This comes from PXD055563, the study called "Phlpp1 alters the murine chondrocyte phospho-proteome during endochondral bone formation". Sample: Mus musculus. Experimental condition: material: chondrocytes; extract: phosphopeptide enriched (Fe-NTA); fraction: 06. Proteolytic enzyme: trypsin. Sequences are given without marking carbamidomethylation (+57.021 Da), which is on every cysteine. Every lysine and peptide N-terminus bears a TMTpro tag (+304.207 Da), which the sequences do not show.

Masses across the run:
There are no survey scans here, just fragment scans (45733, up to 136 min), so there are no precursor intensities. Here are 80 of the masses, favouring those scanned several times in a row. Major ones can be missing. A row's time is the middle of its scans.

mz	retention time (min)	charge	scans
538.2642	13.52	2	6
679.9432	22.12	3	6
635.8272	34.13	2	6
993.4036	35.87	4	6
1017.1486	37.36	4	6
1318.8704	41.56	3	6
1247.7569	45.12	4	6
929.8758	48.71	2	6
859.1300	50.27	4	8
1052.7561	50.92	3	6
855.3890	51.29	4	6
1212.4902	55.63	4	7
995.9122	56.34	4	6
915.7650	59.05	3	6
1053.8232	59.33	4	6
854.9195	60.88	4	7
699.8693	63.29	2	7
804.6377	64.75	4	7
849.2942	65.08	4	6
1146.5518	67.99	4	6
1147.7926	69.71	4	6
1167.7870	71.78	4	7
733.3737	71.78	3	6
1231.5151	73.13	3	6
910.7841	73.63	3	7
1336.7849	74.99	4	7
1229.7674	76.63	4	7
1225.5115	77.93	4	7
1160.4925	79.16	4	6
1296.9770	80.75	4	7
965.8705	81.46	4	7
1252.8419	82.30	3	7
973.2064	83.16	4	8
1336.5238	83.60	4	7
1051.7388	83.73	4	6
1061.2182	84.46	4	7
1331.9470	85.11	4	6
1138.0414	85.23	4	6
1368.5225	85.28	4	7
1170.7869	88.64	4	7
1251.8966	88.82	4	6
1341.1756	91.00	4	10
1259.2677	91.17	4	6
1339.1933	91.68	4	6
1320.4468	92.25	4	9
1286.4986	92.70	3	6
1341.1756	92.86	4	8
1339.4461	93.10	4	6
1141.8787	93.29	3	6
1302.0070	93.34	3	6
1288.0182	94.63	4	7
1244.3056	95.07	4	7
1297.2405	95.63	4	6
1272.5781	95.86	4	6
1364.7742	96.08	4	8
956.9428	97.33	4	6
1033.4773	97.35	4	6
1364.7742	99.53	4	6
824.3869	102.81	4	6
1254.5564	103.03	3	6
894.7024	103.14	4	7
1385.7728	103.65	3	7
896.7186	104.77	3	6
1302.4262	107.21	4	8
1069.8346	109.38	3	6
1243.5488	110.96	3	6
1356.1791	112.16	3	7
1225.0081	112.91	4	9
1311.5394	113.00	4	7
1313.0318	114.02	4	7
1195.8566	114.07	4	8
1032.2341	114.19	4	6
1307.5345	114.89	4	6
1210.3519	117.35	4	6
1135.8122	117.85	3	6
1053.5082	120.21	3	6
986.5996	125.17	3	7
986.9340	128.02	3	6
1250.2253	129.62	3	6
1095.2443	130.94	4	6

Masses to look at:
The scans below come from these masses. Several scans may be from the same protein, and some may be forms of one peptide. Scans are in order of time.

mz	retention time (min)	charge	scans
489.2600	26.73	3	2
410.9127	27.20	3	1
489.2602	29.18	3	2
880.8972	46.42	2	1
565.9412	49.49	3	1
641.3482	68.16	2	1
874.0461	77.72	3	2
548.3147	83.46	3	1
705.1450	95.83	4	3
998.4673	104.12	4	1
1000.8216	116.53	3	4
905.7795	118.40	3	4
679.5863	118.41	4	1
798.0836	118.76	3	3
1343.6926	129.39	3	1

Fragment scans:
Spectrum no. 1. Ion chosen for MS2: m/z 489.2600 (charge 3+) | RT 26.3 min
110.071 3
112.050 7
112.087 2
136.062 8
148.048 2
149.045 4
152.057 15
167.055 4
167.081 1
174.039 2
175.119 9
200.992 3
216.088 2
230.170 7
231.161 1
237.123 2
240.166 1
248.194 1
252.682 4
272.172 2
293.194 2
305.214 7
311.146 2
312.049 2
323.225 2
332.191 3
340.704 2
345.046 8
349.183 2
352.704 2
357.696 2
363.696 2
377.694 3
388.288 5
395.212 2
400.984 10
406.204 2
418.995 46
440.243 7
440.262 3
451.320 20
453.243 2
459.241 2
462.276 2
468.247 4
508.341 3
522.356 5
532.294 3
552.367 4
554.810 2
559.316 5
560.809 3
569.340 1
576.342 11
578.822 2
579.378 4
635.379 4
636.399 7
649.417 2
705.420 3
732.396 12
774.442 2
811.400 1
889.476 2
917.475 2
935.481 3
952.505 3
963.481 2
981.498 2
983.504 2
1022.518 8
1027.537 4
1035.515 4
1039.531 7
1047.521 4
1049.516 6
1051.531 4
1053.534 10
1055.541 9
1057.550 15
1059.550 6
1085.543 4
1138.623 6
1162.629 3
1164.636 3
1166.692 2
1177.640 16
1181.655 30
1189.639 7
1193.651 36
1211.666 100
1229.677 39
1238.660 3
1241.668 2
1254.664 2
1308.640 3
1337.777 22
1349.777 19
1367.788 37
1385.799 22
Ion assignments:
- immonium R-NH3, 112.087
- b1++, 231.161
- intact tag, 305.214
- b3++, 332.191
- b5-H3PO4++, 395.212
- y1, 451.320
- b7-H3PO4++, 459.241
- y2, 522.356
- b2-NH3, 559.316
- b2, 576.342
- y3, 579.378
- a3, 635.379
- y4, 636.399
- y5-H3PO4, 705.420
- b4-H3PO4, 732.396
- b7-H3PO4, 917.475
Candidate: RDSS[Phospho]GGAK
Assignment confidence: likely, 80%
Runners-up: RDS[Phospho]SGGAK, unlikely, 5%
The fragments leave the site open.
Source protein: 5'-AMP-activated protein kinase subunit beta-1 (Prkab1, Q9R078)

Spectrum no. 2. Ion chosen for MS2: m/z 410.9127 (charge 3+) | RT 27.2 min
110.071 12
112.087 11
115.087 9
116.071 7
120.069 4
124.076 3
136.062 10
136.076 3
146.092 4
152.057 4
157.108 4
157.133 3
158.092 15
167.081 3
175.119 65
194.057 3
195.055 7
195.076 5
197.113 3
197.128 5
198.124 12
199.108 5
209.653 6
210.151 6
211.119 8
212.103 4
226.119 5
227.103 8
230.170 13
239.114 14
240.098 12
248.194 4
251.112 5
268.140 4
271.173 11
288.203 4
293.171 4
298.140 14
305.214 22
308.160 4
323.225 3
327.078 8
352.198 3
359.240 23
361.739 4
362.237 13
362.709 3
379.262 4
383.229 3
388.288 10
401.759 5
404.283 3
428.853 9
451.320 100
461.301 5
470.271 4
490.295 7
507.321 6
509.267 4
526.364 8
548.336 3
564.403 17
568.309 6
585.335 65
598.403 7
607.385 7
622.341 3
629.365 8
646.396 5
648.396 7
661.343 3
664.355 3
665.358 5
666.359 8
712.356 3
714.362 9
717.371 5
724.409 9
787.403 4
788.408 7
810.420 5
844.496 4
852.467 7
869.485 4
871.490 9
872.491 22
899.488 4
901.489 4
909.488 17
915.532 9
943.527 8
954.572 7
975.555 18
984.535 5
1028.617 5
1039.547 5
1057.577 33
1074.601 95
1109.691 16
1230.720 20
Ion assignments:
- immonium R-NH3, 112.087
- y1-H2O, 157.108
- y1-NH3, 158.092
- y1, 175.119
- y2-NH3, 271.173
- y2, 288.203
- y5++, 293.171
- internal-PEA, 298.140
- intact tag, 305.214
- y3, 359.240
- b1, 362.237
- y6-NH3++, 362.709
- y4-H2O, 470.271
- b2, 490.295
- y5-NH3, 568.309
- y5, 585.335
- b3-NH3, 629.365
- b3, 646.396
- y6-NH3, 724.409
- a5, 844.496
- y7-NH3, 852.467
- b5, 872.491
- a6, 915.532
- b6, 943.527
- p, 1230.720
Candidate: GQRPEAIR
Assignment confidence: confident, 99%
Source protein: EH domain-containing protein 2 (Ehd2, Q8BH64)

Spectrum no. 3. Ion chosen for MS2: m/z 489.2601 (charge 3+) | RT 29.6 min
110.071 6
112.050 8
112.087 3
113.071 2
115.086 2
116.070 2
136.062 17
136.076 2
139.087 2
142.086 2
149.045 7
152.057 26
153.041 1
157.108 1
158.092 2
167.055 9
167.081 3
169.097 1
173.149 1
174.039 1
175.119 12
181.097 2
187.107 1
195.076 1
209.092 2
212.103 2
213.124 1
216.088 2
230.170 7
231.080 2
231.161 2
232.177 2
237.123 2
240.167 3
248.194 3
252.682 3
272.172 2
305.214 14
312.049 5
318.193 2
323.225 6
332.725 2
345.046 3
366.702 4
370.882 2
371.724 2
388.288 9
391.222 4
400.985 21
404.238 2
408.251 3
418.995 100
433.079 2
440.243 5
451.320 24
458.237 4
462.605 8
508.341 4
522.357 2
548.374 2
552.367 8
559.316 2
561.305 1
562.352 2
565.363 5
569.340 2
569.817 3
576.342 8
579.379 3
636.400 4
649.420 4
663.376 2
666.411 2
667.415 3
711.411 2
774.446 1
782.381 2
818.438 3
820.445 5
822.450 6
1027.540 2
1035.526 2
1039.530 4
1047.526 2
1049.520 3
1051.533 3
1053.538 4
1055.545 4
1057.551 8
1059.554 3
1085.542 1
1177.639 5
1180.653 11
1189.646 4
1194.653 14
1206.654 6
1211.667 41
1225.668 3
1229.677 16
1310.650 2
Ion assignments:
- immonium R-NH3, 112.087
- b1++, 231.161
- intact tag, 305.214
- b4-H3PO4++, 366.702
- y1, 451.320
- y2, 522.357
- b2-NH3, 559.316
- y3-NH3, 562.352
- b2, 576.342
- y3, 579.379
- y4, 636.400
- b3, 663.376
Candidate: RDSS[Phospho]GGAK
Assignment confidence: probable, 85%
Source protein: 5'-AMP-activated protein kinase subunit beta-1 (Prkab1, Q9R078)

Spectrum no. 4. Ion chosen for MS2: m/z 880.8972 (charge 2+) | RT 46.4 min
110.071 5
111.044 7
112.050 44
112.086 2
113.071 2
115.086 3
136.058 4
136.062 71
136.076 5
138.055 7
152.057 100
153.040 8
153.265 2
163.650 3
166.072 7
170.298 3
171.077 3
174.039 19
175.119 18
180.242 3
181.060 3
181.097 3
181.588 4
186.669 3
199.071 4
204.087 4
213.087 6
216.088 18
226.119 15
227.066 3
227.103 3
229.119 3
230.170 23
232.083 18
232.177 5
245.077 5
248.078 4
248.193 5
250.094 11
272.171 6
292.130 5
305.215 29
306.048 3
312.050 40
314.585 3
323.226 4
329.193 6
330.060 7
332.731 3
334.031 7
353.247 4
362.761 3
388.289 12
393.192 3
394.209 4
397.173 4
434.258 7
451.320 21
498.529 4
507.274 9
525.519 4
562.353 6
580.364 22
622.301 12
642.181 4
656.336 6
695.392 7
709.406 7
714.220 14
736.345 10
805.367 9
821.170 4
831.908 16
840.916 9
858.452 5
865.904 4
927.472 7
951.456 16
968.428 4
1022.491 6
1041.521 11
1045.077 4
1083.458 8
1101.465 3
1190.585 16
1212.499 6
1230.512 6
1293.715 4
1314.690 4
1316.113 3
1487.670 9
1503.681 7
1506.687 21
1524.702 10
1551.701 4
Ion assignments:
- immonium Y, 136.076
- intact tag, 305.215
- y1, 451.320
- b2, 507.274
- y2-H2O, 562.353
- y2, 580.364
- b3, 622.301
- y3, 695.392
- b4, 736.345
- b5-H3PO4, 805.367
- p-H3PO4++, 831.908
- y4, 858.452
- y5-H3PO4, 927.472
- b6-H3PO4, 968.428
- y6-H3PO4, 1041.521
- b7-H3PO4, 1083.458
- b8-H3PO4, 1212.499
Candidate: SDDNS[Phospho]YDEK
Assignment confidence: confident, 99%
Source protein: Serine--tRNA ligase, cytoplasmic (Sars1, P26638)

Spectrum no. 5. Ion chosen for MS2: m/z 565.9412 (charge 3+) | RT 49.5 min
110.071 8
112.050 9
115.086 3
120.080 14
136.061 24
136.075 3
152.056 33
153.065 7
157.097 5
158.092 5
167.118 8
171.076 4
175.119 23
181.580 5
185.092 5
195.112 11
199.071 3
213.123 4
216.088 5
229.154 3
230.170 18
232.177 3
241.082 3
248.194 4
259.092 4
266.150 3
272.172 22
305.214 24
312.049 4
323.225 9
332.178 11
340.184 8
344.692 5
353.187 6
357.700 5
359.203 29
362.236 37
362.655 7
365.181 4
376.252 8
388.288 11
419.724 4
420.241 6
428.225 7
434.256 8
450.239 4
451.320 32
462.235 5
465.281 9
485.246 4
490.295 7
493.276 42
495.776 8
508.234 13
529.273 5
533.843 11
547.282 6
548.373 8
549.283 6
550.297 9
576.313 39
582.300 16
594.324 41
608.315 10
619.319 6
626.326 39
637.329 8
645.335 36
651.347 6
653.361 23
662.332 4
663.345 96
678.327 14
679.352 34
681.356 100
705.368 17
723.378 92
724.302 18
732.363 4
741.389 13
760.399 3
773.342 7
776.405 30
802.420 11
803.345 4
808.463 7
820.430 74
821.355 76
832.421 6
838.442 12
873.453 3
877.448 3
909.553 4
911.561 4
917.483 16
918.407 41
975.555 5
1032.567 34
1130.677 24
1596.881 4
Ion assignments:
- internal-SP-CO, 157.097
- y1-NH3, 158.092
- internal-PP-CO, 167.118
- y1, 175.119
- internal-SP, 185.092
- internal-PP, 195.112
- intact tag, 305.214
- y3, 359.203
- b1, 362.236
- y6++, 362.655
- y4-H3PO4, 428.225
- a2, 465.281
- b2, 493.276
- y9++, 508.234
- y5-H3PO4, 529.273
- b3-H2O, 576.313
- b3, 594.324
- y6-H3PO4, 626.326
- a4, 653.361
- b4-H2O, 663.345
- b4, 681.356
- y7-H3PO4, 723.378
- y6, 724.302
- b5-H2O, 760.399
- y7-H2O, 803.345
- y8-H3PO4, 820.430
- y7, 821.355
- y9-H3PO4, 917.483
- y8, 918.407
Candidate: GMTSPPPPTS[Phospho]PSR
Assignment confidence: probable, 95%
Source protein: E1A-binding protein p400 (Ep400, Q8CHI8)

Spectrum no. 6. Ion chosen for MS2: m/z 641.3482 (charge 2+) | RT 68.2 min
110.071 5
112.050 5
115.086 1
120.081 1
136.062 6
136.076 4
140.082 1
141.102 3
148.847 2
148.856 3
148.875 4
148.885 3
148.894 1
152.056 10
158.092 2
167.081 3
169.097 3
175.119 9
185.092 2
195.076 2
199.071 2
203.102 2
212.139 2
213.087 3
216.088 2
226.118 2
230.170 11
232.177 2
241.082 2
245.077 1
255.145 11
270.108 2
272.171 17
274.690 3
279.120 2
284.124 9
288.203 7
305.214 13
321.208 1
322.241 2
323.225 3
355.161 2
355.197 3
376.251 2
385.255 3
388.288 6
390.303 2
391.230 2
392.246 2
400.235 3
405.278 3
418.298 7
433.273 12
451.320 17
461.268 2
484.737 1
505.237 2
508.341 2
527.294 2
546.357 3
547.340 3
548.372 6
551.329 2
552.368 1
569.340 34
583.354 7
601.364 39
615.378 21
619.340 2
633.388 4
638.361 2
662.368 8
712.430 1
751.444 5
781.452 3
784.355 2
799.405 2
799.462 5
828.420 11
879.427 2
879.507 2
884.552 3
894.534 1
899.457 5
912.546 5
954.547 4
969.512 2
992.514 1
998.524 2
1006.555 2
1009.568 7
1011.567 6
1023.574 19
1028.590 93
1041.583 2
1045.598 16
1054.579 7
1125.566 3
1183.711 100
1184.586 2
Ion assignments:
- y1-NH3, 158.092
- y1, 175.119
- y2-NH3, 255.145
- y2, 272.171
- intact tag, 305.214
- y3, 385.255
- a1, 405.278
- b1, 433.273
- b2, 546.357
- y5-H2O, 551.329
- y5, 569.340
- b3-H3PO4, 615.378
- y6-H3PO4, 638.361
- b4-H3PO4, 712.430
- y7-H3PO4, 751.444
- b5-H3PO4, 799.462
- b5-H2O, 879.427
- b6-H3PO4, 912.546
- b6-H2O, 992.514
Candidate: QIS[Phospho]PSLPR
Assignment confidence: confident, 99%
Source protein: Zinc finger protein GLIS3 (Glis3, Q6XP49)

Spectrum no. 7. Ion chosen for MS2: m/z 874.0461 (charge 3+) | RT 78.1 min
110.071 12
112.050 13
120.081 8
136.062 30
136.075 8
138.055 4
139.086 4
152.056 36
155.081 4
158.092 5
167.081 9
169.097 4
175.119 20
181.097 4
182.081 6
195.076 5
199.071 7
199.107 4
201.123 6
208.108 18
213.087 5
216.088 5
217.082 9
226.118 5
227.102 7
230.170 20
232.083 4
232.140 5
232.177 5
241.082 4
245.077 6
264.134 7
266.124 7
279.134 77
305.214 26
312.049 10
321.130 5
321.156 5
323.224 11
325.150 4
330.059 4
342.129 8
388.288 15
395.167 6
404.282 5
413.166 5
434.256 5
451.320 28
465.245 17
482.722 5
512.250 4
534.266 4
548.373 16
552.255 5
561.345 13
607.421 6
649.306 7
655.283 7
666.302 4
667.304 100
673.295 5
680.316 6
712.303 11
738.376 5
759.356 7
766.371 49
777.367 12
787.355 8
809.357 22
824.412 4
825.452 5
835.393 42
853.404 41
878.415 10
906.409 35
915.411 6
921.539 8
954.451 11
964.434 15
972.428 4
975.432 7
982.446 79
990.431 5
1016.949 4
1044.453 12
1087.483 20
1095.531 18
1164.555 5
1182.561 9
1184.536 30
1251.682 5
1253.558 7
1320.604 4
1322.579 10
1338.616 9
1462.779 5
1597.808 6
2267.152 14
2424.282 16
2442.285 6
Ion assignments:
- immonium H, 110.071
- immonium Y, 136.075
- internal-PG, 155.081
- y1, 182.081
- internal-SE-H2O, 199.071
- internal-EP-CO, 199.107
- internal-LS, 201.123
- internal-SE, 217.082
- internal-EP, 227.102
- internal-HQ, 266.124
- y2, 279.134
- intact tag, 305.214
- internal-HQE, 395.167
- b1, 465.245
- internal-PPGPY, 512.250
- b2-H2O, 534.266
- internal-PGPYH, 552.255
- internal-PPGPYH, 649.306
- y5-H2O, 655.283
- b3, 667.304
- y5, 673.295
- internal-PGPYHQ, 680.316
- a4, 738.376
- b4, 766.371
- b5-H2O, 835.393
- b5, 853.404
- a6, 954.451
- b6-H2O, 964.434
- y8-H2O, 972.428
- b6, 982.446
- y8, 990.431
- y9, 1087.483
- b7, 1095.531
- b8-H2O, 1164.555
- b8, 1182.561
- y10, 1184.536
- y11-H3PO4, 1253.558
- b10-H3PO4, 1338.616
Candidate: CSDVSELSSS[Phospho]PPGPYHQEPY
Assignment confidence: probable, 90%
Runners-up: CSDVSELSS[Phospho]SPPGPYHQEPY, unlikely, 10%
The fragments leave the site open.
Source protein: 5'-AMP-activated protein kinase subunit beta-1 (Prkab1, Q9R078)

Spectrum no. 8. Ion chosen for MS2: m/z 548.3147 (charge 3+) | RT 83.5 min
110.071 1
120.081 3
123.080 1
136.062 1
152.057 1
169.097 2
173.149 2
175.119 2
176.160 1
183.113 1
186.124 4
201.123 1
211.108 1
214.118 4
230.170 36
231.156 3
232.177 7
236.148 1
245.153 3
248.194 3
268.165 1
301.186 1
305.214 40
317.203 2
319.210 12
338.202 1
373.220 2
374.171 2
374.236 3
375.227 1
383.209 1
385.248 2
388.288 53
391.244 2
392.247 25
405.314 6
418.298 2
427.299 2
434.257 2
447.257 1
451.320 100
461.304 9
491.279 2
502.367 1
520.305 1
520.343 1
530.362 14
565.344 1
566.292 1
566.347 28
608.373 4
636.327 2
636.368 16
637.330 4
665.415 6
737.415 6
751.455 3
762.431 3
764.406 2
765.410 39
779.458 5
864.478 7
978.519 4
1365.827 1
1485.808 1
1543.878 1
Ion assignments:
- immonium F, 120.081
- internal-VN-CO, 186.124
- internal-VN, 214.118
- intact tag, 305.214
- internal-PFE, 374.171
- b1, 392.247
- y1, 451.320
- a2, 461.304
- y2, 566.347
- a3, 608.373
- b3, 636.368
- y3, 665.415
- a4, 737.415
- y4-NH3, 762.431
- b4, 765.410
- y4, 779.458
- b5, 864.478
- b6, 978.519
Candidate: SPFEVNVDK
Assignment confidence: confident, 99%
Source protein: Filamin-B (Flnb, Q80X90)

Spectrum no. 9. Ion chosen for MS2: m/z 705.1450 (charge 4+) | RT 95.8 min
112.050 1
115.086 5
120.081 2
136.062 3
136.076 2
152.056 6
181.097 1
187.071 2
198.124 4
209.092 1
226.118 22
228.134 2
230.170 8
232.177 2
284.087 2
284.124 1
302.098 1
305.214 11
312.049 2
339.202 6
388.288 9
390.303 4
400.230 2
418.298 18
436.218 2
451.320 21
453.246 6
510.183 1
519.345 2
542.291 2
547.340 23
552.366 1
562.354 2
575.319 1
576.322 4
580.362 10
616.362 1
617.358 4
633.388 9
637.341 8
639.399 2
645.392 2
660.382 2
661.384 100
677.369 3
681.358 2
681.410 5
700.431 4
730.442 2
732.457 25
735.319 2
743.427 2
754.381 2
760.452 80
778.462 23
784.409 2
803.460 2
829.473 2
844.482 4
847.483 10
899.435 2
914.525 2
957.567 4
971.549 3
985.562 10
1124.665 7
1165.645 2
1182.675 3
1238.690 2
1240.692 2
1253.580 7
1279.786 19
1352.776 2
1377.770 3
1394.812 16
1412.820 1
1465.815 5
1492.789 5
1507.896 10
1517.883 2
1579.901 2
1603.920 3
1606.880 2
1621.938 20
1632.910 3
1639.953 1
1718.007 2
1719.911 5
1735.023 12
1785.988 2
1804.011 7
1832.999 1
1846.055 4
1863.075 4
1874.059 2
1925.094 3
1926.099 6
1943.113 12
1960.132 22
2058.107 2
Ion assignments:
- internal-PQ-CO, 198.124
- internal-PQ, 226.118
- internal-LN, 228.134
- intact tag, 305.214
- internal-PQL, 339.202
- a1, 390.303
- b1, 418.298
- y1, 451.320
- internal-PQLN, 453.246
- a2, 519.345
- b2, 547.340
- y2-H2O, 562.354
- y2, 580.362
- a3, 633.388
- b3, 661.384
- internal-PQLNLD, 681.358
- y3, 681.410
- a4, 732.457
- b4-NH3, 743.427
- b4, 760.452
- y4, 778.462
- y5-H3PO4, 847.483
- a6, 957.567
- b6, 985.562
- y6-H3PO4, 1279.786
- y6, 1377.770
- y7-H3PO4, 1394.812
- y7, 1492.789
- y8-H3PO4, 1507.896
- y9-H3PO4, 1621.938
- y9, 1719.911
- y10-H3PO4, 1735.023
- y10, 1832.999
- y11-H3PO4, 1863.075
- y12-H3PO4, 1960.132
- y12, 2058.107
Candidate: LENVPQLNLDKS[Phospho]PTEK
Assignment confidence: confident, 99%
Source protein: Poly(ADP-ribose) glycohydrolase (Parg, O88622)

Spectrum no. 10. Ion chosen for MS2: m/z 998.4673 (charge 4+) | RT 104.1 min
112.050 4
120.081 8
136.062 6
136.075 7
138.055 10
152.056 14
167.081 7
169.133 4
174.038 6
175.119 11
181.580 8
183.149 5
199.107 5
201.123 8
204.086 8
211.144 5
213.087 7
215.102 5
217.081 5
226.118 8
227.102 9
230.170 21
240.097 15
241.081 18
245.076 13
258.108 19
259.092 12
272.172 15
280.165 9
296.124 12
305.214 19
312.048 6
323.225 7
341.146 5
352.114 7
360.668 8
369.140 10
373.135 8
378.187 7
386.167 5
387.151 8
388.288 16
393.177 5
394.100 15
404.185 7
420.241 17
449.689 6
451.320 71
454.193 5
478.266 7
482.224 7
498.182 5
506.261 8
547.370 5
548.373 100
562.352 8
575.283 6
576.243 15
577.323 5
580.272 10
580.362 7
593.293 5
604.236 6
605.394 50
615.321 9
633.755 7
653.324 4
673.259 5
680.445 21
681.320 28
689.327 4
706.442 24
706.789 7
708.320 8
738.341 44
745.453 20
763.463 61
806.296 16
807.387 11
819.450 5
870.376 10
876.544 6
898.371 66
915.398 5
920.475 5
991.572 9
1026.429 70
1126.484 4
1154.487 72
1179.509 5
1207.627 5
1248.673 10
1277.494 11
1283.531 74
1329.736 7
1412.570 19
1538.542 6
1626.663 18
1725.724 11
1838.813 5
Ion assignments:
- internal-LP-CO, 183.149
- internal-PE-CO, 199.107
- internal-LS, 201.123
- internal-LP, 211.144
- internal-VD, 215.102
- internal-ED-CO, 217.081
- internal-PE, 227.102
- internal-QE-H2O, 240.097
- internal-EE-H2O, 241.081
- internal-ED, 245.076
- internal-QE, 258.108
- internal-EE, 259.092
- intact tag, 305.214
- internal-QEE-H2O, 369.140
- internal-GAED, 373.135
- internal-QQE, 386.167
- internal-QEE, 387.151
- internal-PES[Phospho], 394.100
- b1, 420.241
- y1, 451.320
- y2, 548.373
- b2, 580.272
- internal-PES[Phospho]PL, 604.236
- y3, 605.394
- a3, 653.324
- b3, 681.320
- y4, 706.442
- b4, 738.341
- y5-H2O, 745.453
- y5, 763.463
- a5, 870.376
- y6, 876.544
- b5, 898.371
- y7, 991.572
- b6, 1026.429
- b7, 1154.487
- y10, 1248.673
- b8, 1283.531
- y11-H2O, 1329.736
- b9, 1412.570
- b11, 1626.663
- b12, 1725.724
- b13, 1838.813
Candidate: DCTGCQQEEVDVLPES[Phospho]PLSDVGAEDIGTGPK
Assignment confidence: likely, 80%
Runners-up: DCTGCQQEEVDVLPESPLS[Phospho]DVGAEDIGTGPK, unlikely, 15%
The fragments leave the site open.
Source protein: Poly(ADP-ribose) glycohydrolase (Parg, O88622)

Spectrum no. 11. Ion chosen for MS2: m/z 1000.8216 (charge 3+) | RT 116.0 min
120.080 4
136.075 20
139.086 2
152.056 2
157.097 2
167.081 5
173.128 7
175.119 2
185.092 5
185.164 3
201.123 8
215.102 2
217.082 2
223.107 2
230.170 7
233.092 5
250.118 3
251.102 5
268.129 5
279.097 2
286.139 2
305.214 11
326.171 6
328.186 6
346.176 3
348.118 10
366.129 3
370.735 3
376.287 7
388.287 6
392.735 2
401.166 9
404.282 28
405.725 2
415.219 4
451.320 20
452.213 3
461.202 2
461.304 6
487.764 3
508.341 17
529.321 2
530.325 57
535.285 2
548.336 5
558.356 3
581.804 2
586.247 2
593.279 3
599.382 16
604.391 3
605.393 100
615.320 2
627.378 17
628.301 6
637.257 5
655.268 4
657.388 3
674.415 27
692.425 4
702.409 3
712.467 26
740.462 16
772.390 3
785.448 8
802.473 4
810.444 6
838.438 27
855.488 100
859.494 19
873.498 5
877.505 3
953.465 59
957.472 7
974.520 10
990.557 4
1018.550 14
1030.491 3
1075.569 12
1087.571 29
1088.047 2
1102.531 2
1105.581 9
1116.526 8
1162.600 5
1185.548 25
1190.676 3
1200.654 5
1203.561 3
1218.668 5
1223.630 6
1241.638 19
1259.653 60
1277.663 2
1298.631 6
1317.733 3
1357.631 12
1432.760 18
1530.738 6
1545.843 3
Ion assignments: no assignments
Candidate: no reliable match

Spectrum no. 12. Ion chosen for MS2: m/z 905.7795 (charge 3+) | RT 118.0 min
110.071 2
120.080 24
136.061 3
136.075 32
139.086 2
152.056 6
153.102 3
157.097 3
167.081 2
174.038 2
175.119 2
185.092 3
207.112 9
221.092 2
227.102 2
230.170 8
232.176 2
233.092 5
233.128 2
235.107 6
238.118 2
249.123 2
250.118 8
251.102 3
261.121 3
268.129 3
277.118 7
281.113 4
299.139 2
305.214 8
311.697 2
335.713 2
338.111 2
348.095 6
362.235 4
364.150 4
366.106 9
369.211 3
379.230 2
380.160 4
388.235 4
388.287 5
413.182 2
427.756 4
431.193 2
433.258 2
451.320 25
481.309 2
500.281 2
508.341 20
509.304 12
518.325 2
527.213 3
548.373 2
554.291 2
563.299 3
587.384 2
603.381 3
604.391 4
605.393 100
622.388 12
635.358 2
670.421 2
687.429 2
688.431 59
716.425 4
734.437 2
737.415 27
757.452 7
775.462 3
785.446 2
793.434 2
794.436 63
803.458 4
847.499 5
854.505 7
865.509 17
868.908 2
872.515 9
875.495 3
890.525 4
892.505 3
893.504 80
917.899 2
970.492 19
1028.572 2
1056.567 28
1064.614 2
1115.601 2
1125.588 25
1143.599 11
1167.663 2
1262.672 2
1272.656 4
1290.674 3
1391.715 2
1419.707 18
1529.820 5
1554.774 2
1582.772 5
Ion assignments:
- immonium F, 120.080
- immonium Y, 136.075
- internal-GV, 157.097
- internal-PS-H2O, 167.081
- internal-PS, 185.092
- internal-SF-CO, 207.112
- internal-YS-H2O, 233.092
- internal-YP-CO, 233.128
- internal-SF, 235.107
- internal-FE-CO, 249.123
- internal-YS, 251.102
- internal-YP, 261.121
- internal-FE, 277.118
- intact tag, 305.214
- internal-PST[Phospho]-H2O, 348.095
- b1, 362.235
- internal-SFE, 364.150
- internal-PST[Phospho], 366.106
- y5-H3PO4++, 388.235
- y1, 451.320
- a2, 481.309
- y2, 508.341
- b2, 509.304
- internal-YSFE, 527.213
- y3-H2O, 587.384
- y3, 605.393
- b3, 622.388
- y4-H3PO4, 688.431
- b4, 737.415
- y5-H3PO4, 775.462
- b5, 794.436
- a6, 865.509
- y6-H3PO4, 872.515
- b6-H2O, 875.495
- b6, 893.504
- y6, 970.492
- a7, 1028.572
- b7, 1056.567
- a8, 1115.601
- b8-H2O, 1125.588
- b8, 1143.599
- a9, 1262.672
- b9-H2O, 1272.656
- b9, 1290.674
- a10, 1391.715
- b10, 1419.707
- a11, 1554.774
- b11, 1582.772
Candidate: GFLDGVYSFEYYPST[Phospho]PGK
Assignment confidence: probable, 95%
Source protein: Filamin-B (Flnb, Q80X90)

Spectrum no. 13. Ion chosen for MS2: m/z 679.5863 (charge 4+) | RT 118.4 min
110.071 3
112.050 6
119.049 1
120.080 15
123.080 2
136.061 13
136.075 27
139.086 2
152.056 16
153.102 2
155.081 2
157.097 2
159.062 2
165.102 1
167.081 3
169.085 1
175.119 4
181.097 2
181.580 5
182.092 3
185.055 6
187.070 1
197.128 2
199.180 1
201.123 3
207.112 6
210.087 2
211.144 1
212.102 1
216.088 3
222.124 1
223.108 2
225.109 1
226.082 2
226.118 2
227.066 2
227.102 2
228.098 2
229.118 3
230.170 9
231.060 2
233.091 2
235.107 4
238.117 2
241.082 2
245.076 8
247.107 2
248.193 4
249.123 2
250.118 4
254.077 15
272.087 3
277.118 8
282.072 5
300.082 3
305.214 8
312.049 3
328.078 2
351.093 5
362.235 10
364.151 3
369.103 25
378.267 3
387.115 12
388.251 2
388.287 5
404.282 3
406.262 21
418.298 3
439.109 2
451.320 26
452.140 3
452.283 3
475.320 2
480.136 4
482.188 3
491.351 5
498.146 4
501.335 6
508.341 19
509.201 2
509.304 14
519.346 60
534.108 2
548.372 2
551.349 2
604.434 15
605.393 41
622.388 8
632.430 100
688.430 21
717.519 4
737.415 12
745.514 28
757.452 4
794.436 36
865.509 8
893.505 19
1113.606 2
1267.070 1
The same neutral mass as scan 12, in a different charge state and at about the same time. Recurring here: that scan's b2, b3, b4, b5, b6, y1, y2 and y3.
Ion assignments:
- immonium F, 120.080
- immonium Y, 136.075
- intact tag, 305.214
- b1, 362.235
- internal-SFE, 364.151
- y1, 451.320
- y2, 508.341
- b2, 509.304
- y3, 605.393
- b3, 622.388
- y4-H3PO4, 688.430
- b4, 737.415
- b5, 794.436
- a6, 865.509
- b6, 893.505
Candidate: GFLDGVYSFEYYPST[Phospho]PGK
Assignment confidence: likely, 75%
Runners-up: GFLDGVYS[Phospho]FEYYPSTPGK, unlikely, 5%; GFLDGVYSFEYYPS[Phospho]TPGK, unlikely, 5%; GFLDGVYSFEYY[Phospho]PSTPGK, unlikely, 5%
The fragments leave the site open.
Source protein: Filamin-B (Flnb, Q80X90)

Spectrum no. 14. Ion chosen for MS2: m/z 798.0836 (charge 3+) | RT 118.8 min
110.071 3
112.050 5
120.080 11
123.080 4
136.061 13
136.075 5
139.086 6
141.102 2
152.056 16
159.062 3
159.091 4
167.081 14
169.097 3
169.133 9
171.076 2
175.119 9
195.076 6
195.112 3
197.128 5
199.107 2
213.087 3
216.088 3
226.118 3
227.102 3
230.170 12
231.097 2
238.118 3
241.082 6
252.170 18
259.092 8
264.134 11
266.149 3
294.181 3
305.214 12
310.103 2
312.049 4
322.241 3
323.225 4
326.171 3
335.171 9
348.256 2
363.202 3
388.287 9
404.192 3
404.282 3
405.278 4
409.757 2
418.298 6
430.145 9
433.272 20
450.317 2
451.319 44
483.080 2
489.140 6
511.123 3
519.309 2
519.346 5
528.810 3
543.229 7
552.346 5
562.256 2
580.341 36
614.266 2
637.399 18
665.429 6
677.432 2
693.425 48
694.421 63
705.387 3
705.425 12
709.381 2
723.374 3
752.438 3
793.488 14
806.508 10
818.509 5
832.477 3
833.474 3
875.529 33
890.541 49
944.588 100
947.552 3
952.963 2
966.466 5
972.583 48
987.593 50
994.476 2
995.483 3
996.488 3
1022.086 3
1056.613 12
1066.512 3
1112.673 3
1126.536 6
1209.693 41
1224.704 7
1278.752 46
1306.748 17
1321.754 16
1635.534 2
Ion assignments:
- immonium F, 120.080
- internal-PA-CO, 141.102
- immonium W, 159.091
- internal-PA, 169.097
- internal-PV-CO, 169.133
- internal-PP, 195.112
- internal-PV, 197.128
- internal-PPA, 266.149
- internal-PPV, 294.181
- intact tag, 305.214
- a1, 405.278
- b1, 433.272
- y1, 451.319
- y7-H3PO4++, 528.810
- a2, 552.346
- b2, 580.341
- y2, 637.399
- a3, 665.429
- b3, 693.425
- y3, 694.421
- y4, 793.488
- b4, 806.508
- b5-H3PO4, 875.529
- y5, 890.541
- b6-H3PO4, 972.583
- y6, 987.593
- y7-H3PO4, 1056.613
- y9-H3PO4, 1224.704
- y10-H3PO4, 1321.754
Candidate: QFLIS[Phospho]PPAS[Phospho]PPVGWK
Assignment confidence: confident, 99%
Source protein: Calcipressin-1 (Rcan1, Q9JHG6) (or a close relative)

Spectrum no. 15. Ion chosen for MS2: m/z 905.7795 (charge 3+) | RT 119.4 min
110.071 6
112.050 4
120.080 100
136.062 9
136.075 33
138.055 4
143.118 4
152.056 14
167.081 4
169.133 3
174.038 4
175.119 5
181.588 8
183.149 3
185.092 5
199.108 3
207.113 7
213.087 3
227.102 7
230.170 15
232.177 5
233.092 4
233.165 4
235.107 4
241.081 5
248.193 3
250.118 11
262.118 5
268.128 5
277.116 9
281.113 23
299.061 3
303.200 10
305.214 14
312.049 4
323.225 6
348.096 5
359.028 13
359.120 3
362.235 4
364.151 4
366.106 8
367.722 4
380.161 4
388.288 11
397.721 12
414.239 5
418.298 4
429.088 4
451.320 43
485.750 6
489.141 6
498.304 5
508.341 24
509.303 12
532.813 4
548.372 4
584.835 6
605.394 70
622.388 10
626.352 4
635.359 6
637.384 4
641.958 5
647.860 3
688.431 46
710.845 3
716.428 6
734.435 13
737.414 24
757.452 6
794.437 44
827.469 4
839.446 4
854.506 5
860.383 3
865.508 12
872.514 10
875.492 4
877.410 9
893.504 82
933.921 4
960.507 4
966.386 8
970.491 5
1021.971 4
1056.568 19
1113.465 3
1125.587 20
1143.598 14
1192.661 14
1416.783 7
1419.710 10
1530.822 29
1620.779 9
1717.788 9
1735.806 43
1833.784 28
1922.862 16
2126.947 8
The same precursor as scan 12. The peaks in common include scan 12's b6, b7, b8, b10, y1, y2, y3 and y6.
Ion assignments:
- immonium F, 120.080
- immonium Y, 136.075
- internal-PS-H2O, 167.081
- internal-PS, 185.092
- internal-SF-CO, 207.113
- internal-SF, 235.107
- internal-FE, 277.116
- y3++, 303.200
- intact tag, 305.214
- internal-PST[Phospho]-H2O, 348.096
- b1, 362.235
- internal-SFE, 364.151
- internal-PST[Phospho], 366.106
- y1, 451.320
- y6++, 485.750
- y2, 508.341
- b2, 509.303
- y3, 605.394
- b3, 622.388
- y4-H3PO4, 688.431
- b4, 737.414
- b5, 794.437
- a6, 865.508
- y6-H3PO4, 872.514
- b6-H2O, 875.492
- b6, 893.504
- y6, 970.491
- b7, 1056.568
- b8-H2O, 1125.587
- b8, 1143.598
- b10, 1419.710
Candidate: GFLDGVYSFEYYPST[Phospho]PGK
Assignment confidence: probable, 95%
Source protein: Filamin-B (Flnb, Q80X90)

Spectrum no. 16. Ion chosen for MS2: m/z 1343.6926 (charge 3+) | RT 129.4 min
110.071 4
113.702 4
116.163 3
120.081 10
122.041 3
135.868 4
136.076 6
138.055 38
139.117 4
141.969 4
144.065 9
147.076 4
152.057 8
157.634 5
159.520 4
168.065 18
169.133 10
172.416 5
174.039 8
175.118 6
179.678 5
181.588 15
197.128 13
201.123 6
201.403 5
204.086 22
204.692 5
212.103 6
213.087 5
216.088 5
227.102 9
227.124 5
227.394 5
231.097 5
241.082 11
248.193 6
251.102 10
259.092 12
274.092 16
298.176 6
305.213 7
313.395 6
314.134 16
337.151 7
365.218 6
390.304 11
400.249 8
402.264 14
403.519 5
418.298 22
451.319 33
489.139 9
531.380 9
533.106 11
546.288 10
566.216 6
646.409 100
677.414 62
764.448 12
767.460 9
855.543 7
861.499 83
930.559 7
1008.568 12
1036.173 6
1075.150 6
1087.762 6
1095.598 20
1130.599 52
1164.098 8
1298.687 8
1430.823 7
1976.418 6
Ion assignments:
- immonium F, 120.081
- internal-PV-CO, 169.133
- internal-PV, 197.128
- internal-LS, 201.123
- internal-PN, 212.103
- internal-DP, 213.087
- internal-EP, 227.102
- intact tag, 305.213
- internal-PTD, 314.134
- internal-PAPV, 365.218
- a1, 390.304
- b1, 418.298
- y1, 451.319
- b2, 531.380
- b3, 646.409
- y3, 677.414
- y4, 764.448
- y5, 861.499
- y6, 1008.568
- y7, 1095.598
- b8, 1130.599
- b10, 1298.687
Candidate: ILDPNSGEPAPVLSS[Phospho]PTPTDLSTFLSFPSPEK
Assignment confidence: possible, 40%
Runners-up: ILDPNSGEPAPVLSSPT[Phospho]PTDLSTFLSFPSPEK, unlikely, 20%; ILDPNSGEPAPVLSSPTPTDLS[Phospho]TFLSFPSPEK, unlikely, 10%; ILDPNSGEPAPVLS[Phospho]SPTPTDLSTFLSFPSPEK, unlikely, 10%
The fragments leave the site open.
Source protein: Ran GTPase-activating protein 1 (Rangap1, P46061), if the peptide is right

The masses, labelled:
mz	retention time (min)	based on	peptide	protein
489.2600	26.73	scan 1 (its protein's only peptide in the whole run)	RDSS[Phospho]GGAK (site uncertain)	Prkab1 (rests on one peptide)
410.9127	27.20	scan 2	GQRPEAIR	Ehd2
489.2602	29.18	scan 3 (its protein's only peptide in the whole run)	RDSS[Phospho]GGAK	Prkab1 (rests on one peptide)
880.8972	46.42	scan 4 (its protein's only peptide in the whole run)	SDDNS[Phospho]YDEK	Sars1 (rests on one peptide)
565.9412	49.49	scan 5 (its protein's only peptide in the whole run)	GMTSPPPPTS[Phospho]PSR	Ep400 (rests on one peptide)
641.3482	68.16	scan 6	QIS[Phospho]PSLPR	Glis3
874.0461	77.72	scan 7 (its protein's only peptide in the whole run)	CSDVSELSSS[Phospho]PPGPYHQEPY (site uncertain)	Prkab1 (rests on one peptide)
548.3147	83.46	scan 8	SPFEVNVDK	Flnb
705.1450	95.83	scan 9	LENVPQLNLDKS[Phospho]PTEK	Parg
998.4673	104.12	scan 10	DCTGCQQEEVDVLPES[Phospho]PLSDVGAEDIGTGPK (site uncertain)	Parg
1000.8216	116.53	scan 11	unknown	-
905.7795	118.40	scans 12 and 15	GFLDGVYSFEYYPST[Phospho]PGK	Flnb
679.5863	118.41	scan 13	GFLDGVYSFEYYPST[Phospho]PGK (site uncertain)	Flnb
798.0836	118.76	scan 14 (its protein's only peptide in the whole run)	QFLIS[Phospho]PPAS[Phospho]PPVGWK	Rcan1 (or a close relative) (rests on one peptide)
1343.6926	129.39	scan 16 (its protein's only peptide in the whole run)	ILDPNSGEPAPVLSS[Phospho]PTPTDLSTFLSFPSPEK (only a guess)	Rangap1, if the peptide is right (rests on one peptide)

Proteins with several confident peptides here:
- Scans 1, 3 and 7: 2 peptides of 5'-AMP-activated protein kinase subunit beta-1 (Prkab1, Q9R078). These scans cover residues 22-29 and 173-192 of its 270 residues.
- Scans 8, 12, 13 and 15: 2 peptides of Filamin-B (Flnb, Q80X90). These scans cover residues 341-349 and 505-522 of its 2602 residues.
- Scans 9 and 10: 2 peptides of Poly(ADP-ribose) glycohydrolase (Parg, O88622). These scans cover residues 124-139 and 241-271 of its 969 residues.